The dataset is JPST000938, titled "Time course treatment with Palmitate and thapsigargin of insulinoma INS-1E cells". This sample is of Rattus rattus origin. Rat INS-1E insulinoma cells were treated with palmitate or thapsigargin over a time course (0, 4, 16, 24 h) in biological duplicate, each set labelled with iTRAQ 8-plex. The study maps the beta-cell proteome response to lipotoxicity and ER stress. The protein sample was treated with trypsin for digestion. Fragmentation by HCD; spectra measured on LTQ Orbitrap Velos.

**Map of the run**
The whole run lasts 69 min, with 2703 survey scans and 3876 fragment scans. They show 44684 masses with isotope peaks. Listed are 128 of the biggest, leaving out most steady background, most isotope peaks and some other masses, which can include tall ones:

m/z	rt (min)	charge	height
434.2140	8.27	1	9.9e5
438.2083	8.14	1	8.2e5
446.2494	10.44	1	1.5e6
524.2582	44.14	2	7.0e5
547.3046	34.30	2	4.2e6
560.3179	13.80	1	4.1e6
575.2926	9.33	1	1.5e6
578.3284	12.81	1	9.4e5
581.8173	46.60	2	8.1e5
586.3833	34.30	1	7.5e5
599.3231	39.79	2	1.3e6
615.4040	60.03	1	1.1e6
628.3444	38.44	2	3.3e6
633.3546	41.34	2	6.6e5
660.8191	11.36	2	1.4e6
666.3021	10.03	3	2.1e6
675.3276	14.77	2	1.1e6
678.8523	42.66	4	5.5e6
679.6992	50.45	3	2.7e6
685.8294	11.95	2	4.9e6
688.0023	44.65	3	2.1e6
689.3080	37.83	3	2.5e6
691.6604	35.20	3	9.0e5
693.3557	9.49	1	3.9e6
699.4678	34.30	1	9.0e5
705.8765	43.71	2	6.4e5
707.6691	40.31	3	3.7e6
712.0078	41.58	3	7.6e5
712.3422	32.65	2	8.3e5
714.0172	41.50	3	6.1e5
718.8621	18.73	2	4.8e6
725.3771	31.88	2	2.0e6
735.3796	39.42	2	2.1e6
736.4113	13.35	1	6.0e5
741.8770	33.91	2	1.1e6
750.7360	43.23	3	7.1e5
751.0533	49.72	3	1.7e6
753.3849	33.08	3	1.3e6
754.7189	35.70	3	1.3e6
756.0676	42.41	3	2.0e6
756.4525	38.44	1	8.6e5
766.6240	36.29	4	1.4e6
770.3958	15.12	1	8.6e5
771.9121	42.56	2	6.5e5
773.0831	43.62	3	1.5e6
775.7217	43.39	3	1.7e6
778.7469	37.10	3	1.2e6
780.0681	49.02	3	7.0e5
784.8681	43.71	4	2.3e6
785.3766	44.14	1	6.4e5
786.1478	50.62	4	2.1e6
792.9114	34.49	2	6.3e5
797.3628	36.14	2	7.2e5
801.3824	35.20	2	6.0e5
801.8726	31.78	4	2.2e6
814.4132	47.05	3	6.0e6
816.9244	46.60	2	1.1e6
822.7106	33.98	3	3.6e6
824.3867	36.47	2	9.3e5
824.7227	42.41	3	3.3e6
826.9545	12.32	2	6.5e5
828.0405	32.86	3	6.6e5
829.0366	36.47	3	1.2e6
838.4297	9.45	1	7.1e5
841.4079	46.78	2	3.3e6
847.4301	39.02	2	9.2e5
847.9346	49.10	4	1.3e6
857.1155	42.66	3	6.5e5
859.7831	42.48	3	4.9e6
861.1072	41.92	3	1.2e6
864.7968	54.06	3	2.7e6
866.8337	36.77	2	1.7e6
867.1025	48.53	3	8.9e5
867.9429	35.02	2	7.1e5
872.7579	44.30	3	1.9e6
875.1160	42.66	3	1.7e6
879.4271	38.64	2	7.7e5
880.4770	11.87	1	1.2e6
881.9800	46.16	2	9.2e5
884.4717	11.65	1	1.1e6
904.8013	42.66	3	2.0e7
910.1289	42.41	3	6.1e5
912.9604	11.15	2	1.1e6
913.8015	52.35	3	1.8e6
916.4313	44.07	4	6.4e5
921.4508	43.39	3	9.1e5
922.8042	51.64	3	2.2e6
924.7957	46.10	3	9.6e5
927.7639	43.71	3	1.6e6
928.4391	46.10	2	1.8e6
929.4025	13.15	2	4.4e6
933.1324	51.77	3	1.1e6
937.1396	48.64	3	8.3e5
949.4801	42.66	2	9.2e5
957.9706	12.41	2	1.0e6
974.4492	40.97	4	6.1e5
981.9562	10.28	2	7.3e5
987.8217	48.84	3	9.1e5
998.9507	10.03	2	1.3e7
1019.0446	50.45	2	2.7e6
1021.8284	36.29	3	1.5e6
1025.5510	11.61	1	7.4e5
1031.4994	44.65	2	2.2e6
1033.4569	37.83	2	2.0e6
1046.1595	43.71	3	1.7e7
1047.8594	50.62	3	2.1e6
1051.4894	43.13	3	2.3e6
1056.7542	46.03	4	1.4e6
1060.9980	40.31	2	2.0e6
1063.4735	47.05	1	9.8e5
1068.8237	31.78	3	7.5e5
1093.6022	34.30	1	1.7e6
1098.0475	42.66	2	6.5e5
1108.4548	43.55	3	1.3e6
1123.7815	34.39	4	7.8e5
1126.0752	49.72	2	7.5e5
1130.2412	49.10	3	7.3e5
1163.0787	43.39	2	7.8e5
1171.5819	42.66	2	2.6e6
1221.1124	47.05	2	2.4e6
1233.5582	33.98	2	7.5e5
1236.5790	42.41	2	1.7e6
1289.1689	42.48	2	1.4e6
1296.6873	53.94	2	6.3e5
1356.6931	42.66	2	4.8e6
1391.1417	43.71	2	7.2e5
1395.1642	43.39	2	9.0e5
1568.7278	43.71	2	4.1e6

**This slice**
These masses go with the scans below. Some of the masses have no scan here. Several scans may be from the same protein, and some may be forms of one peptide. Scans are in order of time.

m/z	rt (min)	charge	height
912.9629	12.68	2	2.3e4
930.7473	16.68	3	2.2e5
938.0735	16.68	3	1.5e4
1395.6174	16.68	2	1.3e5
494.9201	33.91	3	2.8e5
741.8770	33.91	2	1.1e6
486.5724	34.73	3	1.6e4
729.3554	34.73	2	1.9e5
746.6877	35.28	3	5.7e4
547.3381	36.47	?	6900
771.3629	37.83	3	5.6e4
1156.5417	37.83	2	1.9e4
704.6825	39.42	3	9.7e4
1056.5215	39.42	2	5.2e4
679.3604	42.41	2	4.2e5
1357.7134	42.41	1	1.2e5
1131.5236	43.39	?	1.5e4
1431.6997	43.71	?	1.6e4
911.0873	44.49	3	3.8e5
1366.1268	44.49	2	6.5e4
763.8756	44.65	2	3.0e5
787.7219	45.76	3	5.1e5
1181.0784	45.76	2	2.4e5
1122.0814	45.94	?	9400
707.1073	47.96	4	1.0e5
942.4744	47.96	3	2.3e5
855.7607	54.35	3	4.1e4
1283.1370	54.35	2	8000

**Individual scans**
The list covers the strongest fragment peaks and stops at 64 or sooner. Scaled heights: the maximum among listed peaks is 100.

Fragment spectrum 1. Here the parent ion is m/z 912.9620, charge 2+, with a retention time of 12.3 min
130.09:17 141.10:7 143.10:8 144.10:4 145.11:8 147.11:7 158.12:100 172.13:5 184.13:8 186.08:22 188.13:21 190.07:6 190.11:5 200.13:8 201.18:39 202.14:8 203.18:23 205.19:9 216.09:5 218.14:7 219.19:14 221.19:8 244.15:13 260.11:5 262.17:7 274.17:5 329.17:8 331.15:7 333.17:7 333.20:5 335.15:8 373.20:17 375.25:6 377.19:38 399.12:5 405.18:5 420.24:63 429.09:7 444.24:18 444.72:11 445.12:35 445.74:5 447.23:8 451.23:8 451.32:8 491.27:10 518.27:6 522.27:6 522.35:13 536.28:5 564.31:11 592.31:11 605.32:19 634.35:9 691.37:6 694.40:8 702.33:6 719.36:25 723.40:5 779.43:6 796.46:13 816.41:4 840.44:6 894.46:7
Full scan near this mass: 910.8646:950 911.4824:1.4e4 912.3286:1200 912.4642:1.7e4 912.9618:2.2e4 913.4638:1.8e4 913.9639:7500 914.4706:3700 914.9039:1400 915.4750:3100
ID: (itraq8)-DANNPAEDGDAK(itraq8) (prob. 99%)
Interpreted peaks: 420.24 (b1) | 451.32 (y1) | 491.27 (b2) | 522.35 (y2) | 605.32 (b3) | 691.37 (a4) | 694.40 (y4) | 702.33 (b4-17) | 719.36 (b4) | 816.41 (b5)

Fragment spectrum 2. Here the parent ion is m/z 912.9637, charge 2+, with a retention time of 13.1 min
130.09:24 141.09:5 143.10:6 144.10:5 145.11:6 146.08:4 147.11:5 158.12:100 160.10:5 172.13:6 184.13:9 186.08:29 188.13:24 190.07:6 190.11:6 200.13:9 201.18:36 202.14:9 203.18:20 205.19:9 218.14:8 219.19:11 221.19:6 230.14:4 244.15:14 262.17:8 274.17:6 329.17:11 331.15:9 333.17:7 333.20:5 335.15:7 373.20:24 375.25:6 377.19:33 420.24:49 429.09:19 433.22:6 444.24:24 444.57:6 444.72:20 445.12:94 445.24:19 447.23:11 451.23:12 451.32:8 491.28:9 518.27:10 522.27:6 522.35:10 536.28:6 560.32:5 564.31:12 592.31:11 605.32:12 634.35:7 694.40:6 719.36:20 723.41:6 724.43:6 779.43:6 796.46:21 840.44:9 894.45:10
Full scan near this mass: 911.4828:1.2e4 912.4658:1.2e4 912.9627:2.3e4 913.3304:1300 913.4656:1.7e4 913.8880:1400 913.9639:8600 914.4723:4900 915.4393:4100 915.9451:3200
The same precursor as scan 1. The peaks in common include that scan's b1, b2, b3, b4, y1, y2 and y4.
ID: (itraq8)-DANNPAEDGDAK(itraq8) (prob. 90%)
Interpreted peaks: 420.24 (b1) | 451.32 (y1) | 491.28 (b2) | 522.35 (y2) | 605.32 (b3) | 694.40 (y4) | 719.36 (b4)

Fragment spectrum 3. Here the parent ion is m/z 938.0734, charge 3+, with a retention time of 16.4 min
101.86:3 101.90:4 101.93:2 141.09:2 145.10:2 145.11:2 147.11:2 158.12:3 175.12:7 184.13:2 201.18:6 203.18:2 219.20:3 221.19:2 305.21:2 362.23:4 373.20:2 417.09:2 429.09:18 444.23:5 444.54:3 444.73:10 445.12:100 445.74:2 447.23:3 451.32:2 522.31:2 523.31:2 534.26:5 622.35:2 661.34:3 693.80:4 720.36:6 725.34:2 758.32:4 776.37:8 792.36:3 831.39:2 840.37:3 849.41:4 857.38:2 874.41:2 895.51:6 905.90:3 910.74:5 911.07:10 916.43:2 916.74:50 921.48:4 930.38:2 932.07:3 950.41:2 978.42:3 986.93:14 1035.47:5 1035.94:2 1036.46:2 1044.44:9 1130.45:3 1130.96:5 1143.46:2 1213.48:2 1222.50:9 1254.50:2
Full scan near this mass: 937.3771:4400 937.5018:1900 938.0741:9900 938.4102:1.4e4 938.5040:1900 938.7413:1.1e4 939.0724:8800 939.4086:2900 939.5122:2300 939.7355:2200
ID: (itraq8)-GTM(ox)DDISQEEGGSQGEESVSGSQR and a sodium ion in place of a proton (+21.982 Da), position not fixed by the fragments (prob. 90%)
Interpreted peaks: 175.12 (y1) | 305.21 (cleaved tag) | 362.23 (b1) | 447.23 (y4) | 534.26 (y5) | 661.34 (b4-64) | 720.36 (y7) | 725.34 (b4) | 758.32 (y15^2) | 776.37 (b5-64) | 831.39 (y8-18) | 840.37 (b5) | 849.41 (y8) | 916.74 (precursor-64^3) | 930.38 (y18^2) | 932.07 (precursor-18^3) | 986.93 (y19^2) | 1035.47 (y10) | 1035.94 (y20-17^2) | 1036.46 (y10 M+1) | 1044.44 (y20^2)

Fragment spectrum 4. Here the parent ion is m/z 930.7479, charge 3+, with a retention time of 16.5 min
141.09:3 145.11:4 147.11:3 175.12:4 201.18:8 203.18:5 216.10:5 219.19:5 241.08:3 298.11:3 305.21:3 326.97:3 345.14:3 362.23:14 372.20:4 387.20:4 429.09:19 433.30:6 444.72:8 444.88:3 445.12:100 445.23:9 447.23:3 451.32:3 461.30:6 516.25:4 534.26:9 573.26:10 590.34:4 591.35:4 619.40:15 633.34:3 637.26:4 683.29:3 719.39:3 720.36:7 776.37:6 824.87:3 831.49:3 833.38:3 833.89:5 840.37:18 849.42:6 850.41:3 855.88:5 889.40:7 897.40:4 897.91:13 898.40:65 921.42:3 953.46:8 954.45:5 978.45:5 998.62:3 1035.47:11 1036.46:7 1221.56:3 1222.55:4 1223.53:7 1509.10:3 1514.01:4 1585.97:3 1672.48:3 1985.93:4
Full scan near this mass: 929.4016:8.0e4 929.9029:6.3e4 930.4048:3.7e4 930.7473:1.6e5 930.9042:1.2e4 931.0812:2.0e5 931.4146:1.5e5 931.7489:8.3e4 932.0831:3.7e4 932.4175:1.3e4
Compared with scan 3, the neutral mass is about 21.98 Da lighter. Shared peaks include scan 3's b1, b5, y1, y4, y5, y7, y8 and y10.
ID: (itraq8)-GTM(ox)DDISQEEGGSQGEESVSGSQR (prob. 90%)
Interpreted peaks: 175.12 (y1) | 305.21 (cleaved tag) | 345.14 (int(SQE)) | 362.23 (b1) | 372.20 (y3-18) | 447.23 (y4) | 516.25 (y5-18) | 534.26 (y5) | 573.26 (y11-18^2) | 633.34 (y6) | 720.36 (y7) | 776.37 (b5-64) | 840.37 (b5) | 849.42 (y8) | 850.41 (y8 M+1) | 953.46 (b6) | 954.45 (b6 M+1) | 978.45 (y9) | 1035.47 (y10) | 1036.46 (y10 M+1)

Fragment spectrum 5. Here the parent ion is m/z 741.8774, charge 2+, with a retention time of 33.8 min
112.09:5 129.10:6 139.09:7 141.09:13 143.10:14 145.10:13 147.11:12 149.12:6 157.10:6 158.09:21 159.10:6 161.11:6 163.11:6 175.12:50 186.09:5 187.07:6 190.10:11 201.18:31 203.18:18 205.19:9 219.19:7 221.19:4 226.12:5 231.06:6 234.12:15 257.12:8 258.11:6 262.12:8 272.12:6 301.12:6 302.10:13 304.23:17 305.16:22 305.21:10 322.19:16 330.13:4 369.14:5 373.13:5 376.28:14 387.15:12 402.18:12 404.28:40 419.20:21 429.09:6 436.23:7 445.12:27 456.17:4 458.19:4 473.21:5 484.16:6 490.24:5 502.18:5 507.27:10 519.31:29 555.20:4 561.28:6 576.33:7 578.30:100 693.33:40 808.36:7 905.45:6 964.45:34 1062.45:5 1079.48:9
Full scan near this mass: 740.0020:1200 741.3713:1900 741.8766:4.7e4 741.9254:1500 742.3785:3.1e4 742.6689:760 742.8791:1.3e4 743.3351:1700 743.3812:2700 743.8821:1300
ID: (itraq8)-VN(deam)GVDDAANFR (prob. 99%)
Interpreted peaks: 112.09 (immonium R-17) | 129.10 (int(GV-28)) | 157.10 (int(GV)) | 158.09 (y1-17) | 175.12 (y1) | 186.09 (int(AN)) | 187.07 (int(DA)) | 231.06 (int(DD)) | 234.12 (int(NF-28)) | 257.12 (int(AAN)) | 258.11 (int(DAA)) | 262.12 (int(NF)) | 272.12 (int(N(deam)GV)) | 302.10 (int(DDA)) | 305.16 (y2-17) | 305.21 (cleaved tag) | 322.19 (y2) | 330.13 (int(VDD)) | 373.13 (int(DDAA)) | 376.28 (a1) | 387.15 (int(N(deam)GVD)) | 404.28 (b1) | 419.20 (y3-17) | 436.23 (y3) | 490.24 (y4-17) | 507.27 (y4) | 519.31 (b2) | 561.28 (y5-17) | 576.33 (b3) | 578.30 (y5) | 693.33 (y6) | 808.36 (y7) | 905.45 (b6) | 964.45 (y9) | 1062.45 (y10-17) | 1079.48 (y10)

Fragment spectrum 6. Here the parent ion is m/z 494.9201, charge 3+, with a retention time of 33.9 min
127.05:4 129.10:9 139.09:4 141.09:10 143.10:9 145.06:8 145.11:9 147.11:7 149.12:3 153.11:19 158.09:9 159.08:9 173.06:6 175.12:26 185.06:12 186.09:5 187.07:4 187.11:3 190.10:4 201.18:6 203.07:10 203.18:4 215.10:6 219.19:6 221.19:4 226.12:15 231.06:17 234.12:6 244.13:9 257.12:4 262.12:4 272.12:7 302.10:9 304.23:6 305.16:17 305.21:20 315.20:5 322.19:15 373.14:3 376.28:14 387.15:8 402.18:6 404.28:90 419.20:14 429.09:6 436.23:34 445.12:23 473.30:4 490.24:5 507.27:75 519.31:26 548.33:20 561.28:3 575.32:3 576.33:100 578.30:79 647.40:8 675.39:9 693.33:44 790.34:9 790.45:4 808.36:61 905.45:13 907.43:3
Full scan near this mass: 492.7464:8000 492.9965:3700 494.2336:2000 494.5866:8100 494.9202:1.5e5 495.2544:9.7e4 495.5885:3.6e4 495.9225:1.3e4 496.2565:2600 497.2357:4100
Same neutral mass as scan 5, in a different charge state and at about the same time. The peaks in common include that scan's b6, y1, y2, y3, y4, y5, y6 and y7.
ID: (itraq8)-VN(deam)GVDDAANFR (prob. 99%)
Interpreted peaks: 145.06 (int(N(deam)G-28)) | 158.09 (y1-17) | 159.08 (int(DA-28)) | 173.06 (int(N(deam)G)) | 175.12 (y1) | 186.09 (int(AN)) | 187.07 (int(DA)) | 187.11 (int(VD-28)) | 203.07 (int(DD-28)) | 215.10 (int(VD)) | 231.06 (int(DD)) | 234.12 (int(NF-28)) | 257.12 (int(AAN)) | 262.12 (int(NF)) | 272.12 (int(N(deam)GV)) | 302.10 (int(DDA)) | 305.16 (y2-17) | 305.21 (cleaved tag) | 322.19 (y2) | 373.14 (int(DDAA)) | 376.28 (a1) | 387.15 (int(N(deam)GVD)) | 404.28 (b1) | 419.20 (y3-17) | 436.23 (y3) | 490.24 (y4-17) | 507.27 (y4) | 519.31 (b2) | 548.33 (a3) | 561.28 (y5-17) | 576.33 (b3) | 578.30 (y5) | 647.40 (a4) | 675.39 (b4) | 693.33 (y6) | 808.36 (y7) | 905.45 (b6) | 907.43 (y8)

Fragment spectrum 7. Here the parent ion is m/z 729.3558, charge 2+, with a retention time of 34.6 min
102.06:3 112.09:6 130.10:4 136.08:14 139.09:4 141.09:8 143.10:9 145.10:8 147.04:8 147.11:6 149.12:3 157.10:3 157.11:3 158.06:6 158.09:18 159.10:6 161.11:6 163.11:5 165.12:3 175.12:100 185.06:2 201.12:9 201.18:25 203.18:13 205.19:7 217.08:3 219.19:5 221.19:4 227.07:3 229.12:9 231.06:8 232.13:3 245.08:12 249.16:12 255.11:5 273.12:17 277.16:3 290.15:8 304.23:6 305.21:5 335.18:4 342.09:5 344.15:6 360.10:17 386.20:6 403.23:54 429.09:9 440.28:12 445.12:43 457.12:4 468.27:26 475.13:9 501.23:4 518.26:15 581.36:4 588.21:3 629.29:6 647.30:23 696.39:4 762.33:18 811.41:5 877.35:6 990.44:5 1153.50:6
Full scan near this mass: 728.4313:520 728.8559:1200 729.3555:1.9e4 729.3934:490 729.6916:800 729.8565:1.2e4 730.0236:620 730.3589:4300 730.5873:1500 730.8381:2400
ID: (itraq8)-YIDDEDLDR (prob. 99%)
Interpreted peaks: 102.06 (immonium E) | 112.09 (immonium R-17) | 136.08 (immonium Y) | 157.11 (y1-18) | 158.09 (y1-17) | 175.12 (y1) | 201.12 (int(ID-28)) | 217.08 (int(DE-28)) | 227.07 (int(DE-18)) | 229.12 (int(ID)) | 231.06 (int(DD)) | 245.08 (int(DE)) | 273.12 (y2-17) | 290.15 (y2) | 305.21 (cleaved tag) | 342.09 (int(DDE-18)) | 344.15 (int(IDD)) | 360.10 (int(DDE)) | 386.20 (y3-17) | 403.23 (y3) | 440.28 (a1) | 468.27 (b1) | 475.13 (int(DDED)) | 501.23 (y4-17) | 518.26 (y4) | 581.36 (b2) | 629.29 (y5-18) | 647.30 (y5) | 696.39 (b3) | 762.33 (y6) | 811.41 (b4) | 877.35 (y7) | 990.44 (y8)

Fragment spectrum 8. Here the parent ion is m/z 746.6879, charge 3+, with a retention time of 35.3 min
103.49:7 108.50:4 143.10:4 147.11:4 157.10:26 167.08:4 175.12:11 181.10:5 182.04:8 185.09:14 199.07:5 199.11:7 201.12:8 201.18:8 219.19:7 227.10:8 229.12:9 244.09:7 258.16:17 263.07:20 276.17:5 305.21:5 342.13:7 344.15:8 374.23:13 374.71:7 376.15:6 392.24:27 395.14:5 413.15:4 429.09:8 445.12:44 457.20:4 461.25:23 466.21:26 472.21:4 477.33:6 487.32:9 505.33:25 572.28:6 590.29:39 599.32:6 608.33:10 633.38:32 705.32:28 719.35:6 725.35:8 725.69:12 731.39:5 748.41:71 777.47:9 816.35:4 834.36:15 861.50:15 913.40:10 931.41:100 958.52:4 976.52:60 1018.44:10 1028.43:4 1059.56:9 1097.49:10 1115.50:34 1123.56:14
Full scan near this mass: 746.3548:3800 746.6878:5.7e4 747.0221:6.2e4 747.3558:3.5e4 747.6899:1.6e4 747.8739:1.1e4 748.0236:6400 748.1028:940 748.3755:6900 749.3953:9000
ID: (itraq8)-SLQDLDM(ox)PSPEDEGQTR (prob. 99%)
Interpreted peaks: 157.10 (int(PS-28)) | 167.08 (int(PS-18)) | 175.12 (y1) | 185.09 (int(PS)) | 199.11 (int(PE-28)) | 201.12 (int(DL-28)) | 227.10 (int(PE)) | 229.12 (int(DL)) | 244.09 (int(QD)) | 258.16 (y2-18) | 263.07 (int(DM(ox))) | 276.17 (y2) | 305.21 (cleaved tag) | 342.13 (int(PED)) | 344.15 (int(DLD)) | 376.15 (int(LDM(ox))) | 392.24 (b1) | 457.20 (y8-18^2) | 461.25 (y4) | 466.21 (y8^2) | 472.21 (int(QDLD)) | 477.33 (a2) | 487.32 (b2-18) | 505.33 (b2) | 572.28 (y5-18) | 590.29 (y5) | 633.38 (b3) | 705.32 (y6) | 725.35 (precursor-64^3) | 725.69 (precursor-64^3 M+1) | 731.39 (b4-17) | 748.41 (b4) | 816.35 (y7-18) | 834.36 (y7) | 861.50 (b5) | 913.40 (y8-18) | 931.41 (y8) | 958.52 (b6-18) | 976.52 (b6) | 1018.44 (y9) | 1059.56 (b7-64) | 1097.49 (y10-18) | 1115.50 (y10) | 1123.56 (b7)

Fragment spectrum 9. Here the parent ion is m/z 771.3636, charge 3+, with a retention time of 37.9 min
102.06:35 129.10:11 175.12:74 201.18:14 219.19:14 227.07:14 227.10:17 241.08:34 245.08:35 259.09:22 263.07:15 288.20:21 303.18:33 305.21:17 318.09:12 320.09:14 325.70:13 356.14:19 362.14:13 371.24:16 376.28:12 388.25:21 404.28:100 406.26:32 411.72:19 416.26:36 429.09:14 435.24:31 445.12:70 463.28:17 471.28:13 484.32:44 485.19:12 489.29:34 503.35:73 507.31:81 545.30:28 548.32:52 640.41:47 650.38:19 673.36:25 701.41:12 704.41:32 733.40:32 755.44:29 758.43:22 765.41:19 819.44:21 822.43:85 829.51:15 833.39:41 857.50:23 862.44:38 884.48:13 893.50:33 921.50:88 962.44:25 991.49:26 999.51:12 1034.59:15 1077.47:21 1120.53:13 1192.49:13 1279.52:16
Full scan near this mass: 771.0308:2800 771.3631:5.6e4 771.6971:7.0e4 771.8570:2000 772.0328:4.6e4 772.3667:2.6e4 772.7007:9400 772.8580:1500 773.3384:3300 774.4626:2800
ID: (itraq8)-TTPEEEEEDEDGVIM(ox)IR (prob. 99%)
Interpreted peaks: 102.06 (immonium E) | 175.12 (y1) | 288.20 (y2) | 305.21 (cleaved tag) | 356.14 (int(PEE)) | 371.24 (y3-64) | 406.26 (b1) | 435.24 (y3) | 484.32 (y4-64) | 485.19 (int(PEEE)) | 489.29 (b2-18) | 507.31 (b2) | 548.32 (y4) | 640.41 (y6-64) | 704.41 (y6) | 733.40 (b4) | 755.44 (y7-64) | 819.44 (y7) | 862.44 (b5) | 884.48 (y8-64) | 991.49 (b6) | 999.51 (y9-64) | 1120.53 (b7)

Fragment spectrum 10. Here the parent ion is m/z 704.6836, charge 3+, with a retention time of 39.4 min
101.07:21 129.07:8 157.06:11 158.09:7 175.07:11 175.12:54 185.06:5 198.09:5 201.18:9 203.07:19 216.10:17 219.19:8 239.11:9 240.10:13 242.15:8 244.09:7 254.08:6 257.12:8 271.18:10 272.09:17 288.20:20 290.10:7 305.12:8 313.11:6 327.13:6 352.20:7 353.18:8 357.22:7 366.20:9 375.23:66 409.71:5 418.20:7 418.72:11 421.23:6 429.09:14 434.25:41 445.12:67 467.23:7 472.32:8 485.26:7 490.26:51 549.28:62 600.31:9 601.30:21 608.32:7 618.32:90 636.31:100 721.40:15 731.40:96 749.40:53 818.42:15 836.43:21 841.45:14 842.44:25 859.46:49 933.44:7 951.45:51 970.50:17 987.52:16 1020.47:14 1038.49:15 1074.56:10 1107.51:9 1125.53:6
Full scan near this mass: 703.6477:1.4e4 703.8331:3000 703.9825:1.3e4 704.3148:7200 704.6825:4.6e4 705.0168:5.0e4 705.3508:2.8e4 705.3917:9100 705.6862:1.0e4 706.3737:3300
ID: (itraq8)-EDSLSDSSQQLQDSLR (prob. 99%)
Interpreted peaks: 101.07 (immonium Q) | 157.06 (int(SS-18)) | 158.09 (y1-17) | 175.07 (int(SS)) | 175.12 (y1) | 185.06 (int(DS-18)) | 198.09 (int(SQ-18)) | 203.07 (int(DS)) | 216.10 (int(SQ)) | 242.15 (int(QL)) | 244.09 (int(QD)) | 257.12 (int(QQ)) | 271.18 (y2-17) | 272.09 (int(SDS-18)) | 288.20 (y2) | 290.10 (int(SDS)) | 357.22 (y3-18) | 375.23 (y3) | 421.23 (y7-18^2) | 434.25 (b1) | 485.26 (y8-18^2) | 490.26 (y4) | 549.28 (b2) | 600.31 (y5-18) | 601.30 (y5-17) | 608.32 (a3) | 618.32 (y5) | 636.31 (b3) | 721.40 (a4) | 731.40 (y6) | 749.40 (b4) | 818.42 (b5-18) | 836.43 (b5) | 841.45 (y7-18) | 842.44 (y7-17) | 859.46 (y7) | 933.44 (b6-18) | 951.45 (b6) | 970.50 (y8-17) | 987.52 (y8) | 1020.47 (b7-18) | 1038.49 (b7) | 1074.56 (y9) | 1107.51 (b8-18) | 1125.53 (b8)

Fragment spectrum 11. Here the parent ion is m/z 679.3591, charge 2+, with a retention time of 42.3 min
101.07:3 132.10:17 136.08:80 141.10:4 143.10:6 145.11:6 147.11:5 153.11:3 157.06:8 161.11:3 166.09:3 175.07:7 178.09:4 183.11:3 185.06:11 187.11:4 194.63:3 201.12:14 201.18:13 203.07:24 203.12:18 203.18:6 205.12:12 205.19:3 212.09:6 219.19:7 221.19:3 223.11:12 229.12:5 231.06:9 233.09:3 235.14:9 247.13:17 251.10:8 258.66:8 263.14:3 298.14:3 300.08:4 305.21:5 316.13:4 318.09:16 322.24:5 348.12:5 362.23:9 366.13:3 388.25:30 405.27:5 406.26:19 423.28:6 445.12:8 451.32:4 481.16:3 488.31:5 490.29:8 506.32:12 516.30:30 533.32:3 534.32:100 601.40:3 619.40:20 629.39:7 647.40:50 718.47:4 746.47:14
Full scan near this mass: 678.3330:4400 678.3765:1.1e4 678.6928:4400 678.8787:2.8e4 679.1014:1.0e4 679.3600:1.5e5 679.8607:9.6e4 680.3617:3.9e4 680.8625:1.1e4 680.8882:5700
ID: (itraq8)-TQIVYSDDL (prob. 99%)
Interpreted peaks: 101.07 (immonium Q) | 132.10 (y1) | 136.08 (immonium Y) | 175.07 (int(SD-28)) | 185.06 (int(SD-18)) | 203.07 (int(SD)) | 223.11 (int(YS-28)) | 229.12 (y2-18) | 231.06 (int(DD)) | 233.09 (int(YS-18)) | 235.14 (int(VY-28)) | 247.13 (y2) | 251.10 (int(YS)) | 263.14 (int(VY)) | 300.08 (int(SDD-18)) | 305.21 (cleaved tag) | 318.09 (int(SDD)) | 348.12 (int(YSD-18)) | 366.13 (int(YSD)) | 406.26 (b1) | 481.16 (int(YSDD)) | 506.32 (a2) | 516.30 (b2-18) | 534.32 (b2) | 619.40 (a3) | 629.39 (b3-18) | 647.40 (b3) | 718.47 (a4) | 746.47 (b4)

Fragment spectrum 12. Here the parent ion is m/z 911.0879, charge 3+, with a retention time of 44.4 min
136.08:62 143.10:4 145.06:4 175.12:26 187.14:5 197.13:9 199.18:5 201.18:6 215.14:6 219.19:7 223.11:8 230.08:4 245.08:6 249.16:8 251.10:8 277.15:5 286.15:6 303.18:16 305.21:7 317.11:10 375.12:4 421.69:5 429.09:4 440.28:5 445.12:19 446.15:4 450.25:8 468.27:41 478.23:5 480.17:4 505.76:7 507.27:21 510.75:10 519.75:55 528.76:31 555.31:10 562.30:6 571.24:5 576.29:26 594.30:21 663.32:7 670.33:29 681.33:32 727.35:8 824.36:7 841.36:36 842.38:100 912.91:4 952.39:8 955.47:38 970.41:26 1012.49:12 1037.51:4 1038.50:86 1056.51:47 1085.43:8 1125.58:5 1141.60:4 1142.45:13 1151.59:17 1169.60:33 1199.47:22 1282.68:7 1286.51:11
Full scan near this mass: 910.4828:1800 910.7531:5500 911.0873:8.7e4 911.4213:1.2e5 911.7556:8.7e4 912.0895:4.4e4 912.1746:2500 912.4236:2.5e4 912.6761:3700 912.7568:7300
ID: (itraq8)-YSDGDLTLIYSGGDEC(cam)SSGFQR (prob. 99%)
Interpreted peaks: 136.08 (immonium Y) | 145.06 (int(SG)) | 175.12 (y1) | 187.14 (int(LT-28)) | 197.13 (int(LT-18)) | 215.14 (int(LT)) | 223.11 (int(YS-28)) | 230.08 (int(GGD)) | 245.08 (int(DE)) | 249.16 (int(IY-28)) | 251.10 (int(YS)) | 277.15 (int(IY)) | 286.15 (y2-17) | 303.18 (y2) | 305.21 (cleaved tag) | 317.11 (int(SGGD)) | 375.12 (int(SDGD)) | 440.28 (a1) | 450.25 (y3) | 468.27 (b1) | 507.27 (y4) | 555.31 (b2) | 576.29 (y5-18) | 594.30 (y5) | 663.32 (y6-18) | 670.33 (b3) | 681.33 (y6) | 727.35 (b4) | 824.36 (b5-18) | 841.36 (y7) | 842.38 (b5) | 952.39 (y8-18) | 955.47 (b6) | 970.41 (y8) | 1038.50 (b7-18) | 1056.51 (b7) | 1085.43 (y9) | 1141.60 (a8) | 1142.45 (y10) | 1151.59 (b8-18) | 1169.60 (b8) | 1199.47 (y11) | 1282.68 (b9) | 1286.51 (y12)

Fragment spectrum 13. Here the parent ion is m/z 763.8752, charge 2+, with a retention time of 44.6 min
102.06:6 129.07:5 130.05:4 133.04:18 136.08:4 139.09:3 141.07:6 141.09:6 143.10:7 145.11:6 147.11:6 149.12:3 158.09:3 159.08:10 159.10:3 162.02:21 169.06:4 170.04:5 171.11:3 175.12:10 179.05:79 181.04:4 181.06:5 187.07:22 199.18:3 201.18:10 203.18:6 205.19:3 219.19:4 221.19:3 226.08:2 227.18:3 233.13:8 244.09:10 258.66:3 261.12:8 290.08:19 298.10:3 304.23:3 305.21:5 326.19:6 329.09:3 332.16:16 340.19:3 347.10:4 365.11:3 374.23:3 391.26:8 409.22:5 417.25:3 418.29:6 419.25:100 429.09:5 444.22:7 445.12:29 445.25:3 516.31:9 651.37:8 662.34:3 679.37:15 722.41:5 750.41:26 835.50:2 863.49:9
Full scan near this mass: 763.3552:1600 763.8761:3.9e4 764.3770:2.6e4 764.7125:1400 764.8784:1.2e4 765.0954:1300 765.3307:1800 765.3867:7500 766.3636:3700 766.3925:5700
ID: (itraq8)-NPYALLGEGEC(cam) (prob. 99%)
Interpreted peaks: 102.06 (immonium E) | 133.04 (immonium C(cam)) | 136.08 (immonium Y) | 159.08 (int(GE-28)) | 169.06 (int(GE-18)) | 171.11 (int(LG)) | 179.05 (y1) | 187.07 (int(GE)) | 199.18 (int(LL-28)) | 226.08 (int(GEG-18)) | 227.18 (int(LL)) | 233.13 (int(PY-28)) | 244.09 (int(GEG)) | 261.12 (int(PY)) | 290.08 (y2-18) | 305.21 (cleaved tag) | 332.16 (int(PYA)) | 347.10 (y3-18) | 365.11 (y3) | 391.26 (a1) | 419.25 (b1) | 445.25 (int(PYAL)) | 516.31 (b2) | 651.37 (a3) | 662.34 (b3-17) | 679.37 (b3) | 722.41 (a4) | 750.41 (b4) | 835.50 (a5) | 863.49 (b5)

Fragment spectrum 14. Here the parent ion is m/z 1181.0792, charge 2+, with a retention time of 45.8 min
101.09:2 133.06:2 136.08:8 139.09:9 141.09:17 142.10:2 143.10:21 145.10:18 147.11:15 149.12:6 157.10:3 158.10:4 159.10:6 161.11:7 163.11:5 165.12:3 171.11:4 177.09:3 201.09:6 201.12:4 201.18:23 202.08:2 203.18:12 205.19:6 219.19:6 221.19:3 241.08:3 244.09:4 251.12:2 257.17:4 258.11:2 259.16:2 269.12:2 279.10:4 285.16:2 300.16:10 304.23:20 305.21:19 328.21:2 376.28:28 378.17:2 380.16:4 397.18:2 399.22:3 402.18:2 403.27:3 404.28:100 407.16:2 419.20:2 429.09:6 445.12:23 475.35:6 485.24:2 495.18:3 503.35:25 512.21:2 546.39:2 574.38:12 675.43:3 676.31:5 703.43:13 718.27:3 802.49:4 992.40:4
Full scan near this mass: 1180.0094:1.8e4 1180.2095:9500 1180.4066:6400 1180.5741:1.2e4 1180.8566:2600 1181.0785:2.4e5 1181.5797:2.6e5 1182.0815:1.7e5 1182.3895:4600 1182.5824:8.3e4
ID: (itraq8)-VVAEVYDQERFDNSDLSA (prob. 90%)
Interpreted peaks: 136.08 (immonium Y) | 177.09 (y2) | 300.16 (int(VAE)) | 305.21 (cleaved tag) | 376.28 (a1) | 378.17 (int(VYD)) | 399.22 (int(VAEV)) | 404.28 (b1) | 407.16 (int(YDQ)) | 419.20 (int(RFD)) | 475.35 (a2) | 503.35 (b2) | 546.39 (a3) | 574.38 (b3) | 675.43 (a4) | 703.43 (b4) | 802.49 (b5)

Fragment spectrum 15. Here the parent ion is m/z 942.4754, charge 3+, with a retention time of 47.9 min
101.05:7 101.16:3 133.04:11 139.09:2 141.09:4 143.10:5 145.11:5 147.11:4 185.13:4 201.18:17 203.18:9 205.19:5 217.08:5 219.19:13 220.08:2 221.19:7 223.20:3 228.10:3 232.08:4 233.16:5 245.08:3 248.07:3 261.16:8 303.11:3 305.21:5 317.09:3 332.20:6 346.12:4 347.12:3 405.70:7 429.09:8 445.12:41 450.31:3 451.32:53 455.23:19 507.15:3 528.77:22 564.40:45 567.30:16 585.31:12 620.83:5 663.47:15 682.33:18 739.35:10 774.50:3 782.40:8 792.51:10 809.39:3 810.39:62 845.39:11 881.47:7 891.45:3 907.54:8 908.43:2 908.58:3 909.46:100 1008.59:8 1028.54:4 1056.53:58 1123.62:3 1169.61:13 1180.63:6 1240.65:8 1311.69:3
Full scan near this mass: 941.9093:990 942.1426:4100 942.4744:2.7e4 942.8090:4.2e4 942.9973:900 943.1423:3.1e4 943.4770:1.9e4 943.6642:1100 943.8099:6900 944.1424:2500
ID: (itraq8)-FDDGAVFLAAC(cam)SSGDTDEVLK(itraq8) (prob. 99%)
Interpreted peaks: 133.04 (immonium C(cam)) | 185.13 (int(LA)) | 217.08 (int(DT)) | 220.08 (int(C(cam)S-28)) | 232.08 (int(AC(cam))) | 233.16 (int(FL-28)) | 245.08 (int(DE)) | 248.07 (int(C(cam)S)) | 261.16 (int(FL)) | 303.11 (int(AAC(cam))) | 305.21 (cleaved tag) | 332.20 (int(FLA)) | 346.12 (int(TDE)) | 347.12 (int(SSGD)) | 451.32 (y1) | 564.40 (y2) | 567.30 (b2) | 663.47 (y3) | 682.33 (b3) | 739.35 (b4) | 774.50 (y4-18) | 782.40 (a5) | 792.51 (y4) | 810.39 (b5) | 881.47 (a6) | 891.45 (b6-18) | 907.54 (y5) | 909.46 (b6) | 1008.59 (y6) | 1028.54 (a7) | 1056.53 (b7) | 1123.62 (y7) | 1169.61 (b8) | 1180.63 (y8) | 1240.65 (b9) | 1311.69 (b10)

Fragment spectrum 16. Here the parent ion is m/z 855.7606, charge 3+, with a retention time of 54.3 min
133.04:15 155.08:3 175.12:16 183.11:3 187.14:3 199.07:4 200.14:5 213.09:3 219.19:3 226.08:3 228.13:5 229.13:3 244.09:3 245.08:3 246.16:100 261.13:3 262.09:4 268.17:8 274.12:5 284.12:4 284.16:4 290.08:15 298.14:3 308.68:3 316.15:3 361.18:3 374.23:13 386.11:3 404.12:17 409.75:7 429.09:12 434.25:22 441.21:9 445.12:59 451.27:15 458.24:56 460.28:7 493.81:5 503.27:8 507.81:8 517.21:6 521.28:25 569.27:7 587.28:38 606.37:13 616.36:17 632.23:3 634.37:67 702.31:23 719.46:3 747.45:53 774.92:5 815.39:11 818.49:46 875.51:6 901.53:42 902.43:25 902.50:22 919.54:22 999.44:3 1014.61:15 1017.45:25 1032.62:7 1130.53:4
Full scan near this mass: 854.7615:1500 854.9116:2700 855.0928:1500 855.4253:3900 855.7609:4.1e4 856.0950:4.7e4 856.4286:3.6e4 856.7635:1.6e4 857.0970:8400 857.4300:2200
ID: (itraq8)-ESIIATLC(cam)ENLDSLDEPDAR (prob. 99%)
Interpreted peaks: 133.04 (immonium C(cam)) | 175.12 (y1) | 200.14 (int(NL-28)) | 213.09 (int(PD)) | 226.08 (int(EN-18)) | 228.13 (int(NL)) | 229.13 (y2-17) | 244.09 (int(EN)) | 245.08 (int(DE)) | 246.16 (y2) | 262.09 (int(C(cam)E-28)) | 274.12 (int(LC(cam))) | 284.12 (int(PDA)) | 290.08 (int(C(cam)E)) | 298.14 (int(LDS-18)) | 316.15 (int(LDS)) | 361.18 (y3) | 386.11 (int(C(cam)EN-18)) | 404.12 (int(C(cam)EN)) | 434.25 (b1) | 441.21 (y4-17) | 458.24 (y4) | 503.27 (b2-18) | 517.21 (int(LC(cam)EN)) | 521.28 (b2) | 569.27 (y5-18) | 587.28 (y5) | 606.37 (a3) | 616.36 (b3-18) | 634.37 (b3) | 702.31 (y6) | 719.46 (a4) | 747.45 (b4) | 815.39 (y7) | 818.49 (b5) | 901.53 (b6-18) | 902.43 (y8) | 919.54 (b6) | 999.44 (y9-18) | 1014.61 (b7-18) | 1017.45 (y9) | 1032.62 (b7) | 1130.53 (y10)

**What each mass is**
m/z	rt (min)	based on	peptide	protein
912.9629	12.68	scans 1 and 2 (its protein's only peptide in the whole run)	(itraq8)-DANNPAEDGDAK(itraq8)	Hmgn2 (rests on one peptide)
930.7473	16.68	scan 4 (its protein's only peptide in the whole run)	(itraq8)-GTM(ox)DDISQEEGGSQGEESVSGSQR	Smc1a (rests on one peptide)
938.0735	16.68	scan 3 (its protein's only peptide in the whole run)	(itraq8)-GTM(ox)DDISQEEGGSQGEESVSGSQR plus a sodium ion in place of a proton (+21.982 Da), site not determined	Smc1a (rests on one peptide)
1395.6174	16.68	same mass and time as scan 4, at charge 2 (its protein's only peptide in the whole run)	(itraq8)-GTM(ox)DDISQEEGGSQGEESVSGSQR	Smc1a (rests on one peptide)
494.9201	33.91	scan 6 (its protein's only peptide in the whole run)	(itraq8)-VN(deam)GVDDAANFR	Myo1b (rests on one peptide)
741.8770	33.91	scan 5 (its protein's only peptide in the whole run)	(itraq8)-VN(deam)GVDDAANFR	Myo1b (rests on one peptide)
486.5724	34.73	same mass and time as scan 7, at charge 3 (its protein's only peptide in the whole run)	(itraq8)-YIDDEDLDR	Bud13 (rests on one peptide)
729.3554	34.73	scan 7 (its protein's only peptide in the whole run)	(itraq8)-YIDDEDLDR	Bud13 (rests on one peptide)
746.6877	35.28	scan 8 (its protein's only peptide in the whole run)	(itraq8)-SLQDLDM(ox)PSPEDEGQTR	Brd7 (rests on one peptide)
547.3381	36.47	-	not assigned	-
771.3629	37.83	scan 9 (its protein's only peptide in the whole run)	(itraq8)-TTPEEEEEDEDGVIM(ox)IR	Slc9a1 (rests on one peptide)
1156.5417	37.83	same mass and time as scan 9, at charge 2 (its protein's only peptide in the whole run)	(itraq8)-TTPEEEEEDEDGVIM(ox)IR	Slc9a1 (rests on one peptide)
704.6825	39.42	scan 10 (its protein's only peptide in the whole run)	(itraq8)-EDSLSDSSQQLQDSLR	Erc1 (rests on one peptide)
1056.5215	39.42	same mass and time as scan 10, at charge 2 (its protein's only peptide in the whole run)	(itraq8)-EDSLSDSSQQLQDSLR	Erc1 (rests on one peptide)
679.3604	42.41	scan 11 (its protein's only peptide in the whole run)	(itraq8)-TQIVYSDDL	Nelfe (rests on one peptide)
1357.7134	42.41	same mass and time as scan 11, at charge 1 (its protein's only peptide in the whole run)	(itraq8)-TQIVYSDDL	Nelfe (rests on one peptide)
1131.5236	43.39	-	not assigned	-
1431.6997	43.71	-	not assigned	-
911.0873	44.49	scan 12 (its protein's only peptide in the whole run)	(itraq8)-YSDGDLTLIYSGGDEC(cam)SSGFQR	Igf2r (rests on one peptide)
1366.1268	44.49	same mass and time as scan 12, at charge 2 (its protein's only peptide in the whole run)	(itraq8)-YSDGDLTLIYSGGDEC(cam)SSGFQR	Igf2r (rests on one peptide)
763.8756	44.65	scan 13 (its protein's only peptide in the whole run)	(itraq8)-NPYALLGEGEC(cam)	Gnl1 (rests on one peptide)
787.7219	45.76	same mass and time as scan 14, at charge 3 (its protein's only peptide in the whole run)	(itraq8)-VVAEVYDQERFDNSDLSA	Puf60 (rests on one peptide)
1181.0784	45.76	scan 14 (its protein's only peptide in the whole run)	(itraq8)-VVAEVYDQERFDNSDLSA	Puf60 (rests on one peptide)
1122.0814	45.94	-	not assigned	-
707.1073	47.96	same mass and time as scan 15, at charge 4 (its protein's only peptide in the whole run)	(itraq8)-FDDGAVFLAAC(cam)SSGDTDEVLK(itraq8)	Ppp1r12a (rests on one peptide)
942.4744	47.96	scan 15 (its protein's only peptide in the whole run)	(itraq8)-FDDGAVFLAAC(cam)SSGDTDEVLK(itraq8)	Ppp1r12a (rests on one peptide)
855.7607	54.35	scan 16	(itraq8)-ESIIATLC(cam)ENLDSLDEPDAR	Ap2b1
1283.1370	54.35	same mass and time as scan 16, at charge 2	(itraq8)-ESIIATLC(cam)ENLDSLDEPDAR	Ap2b1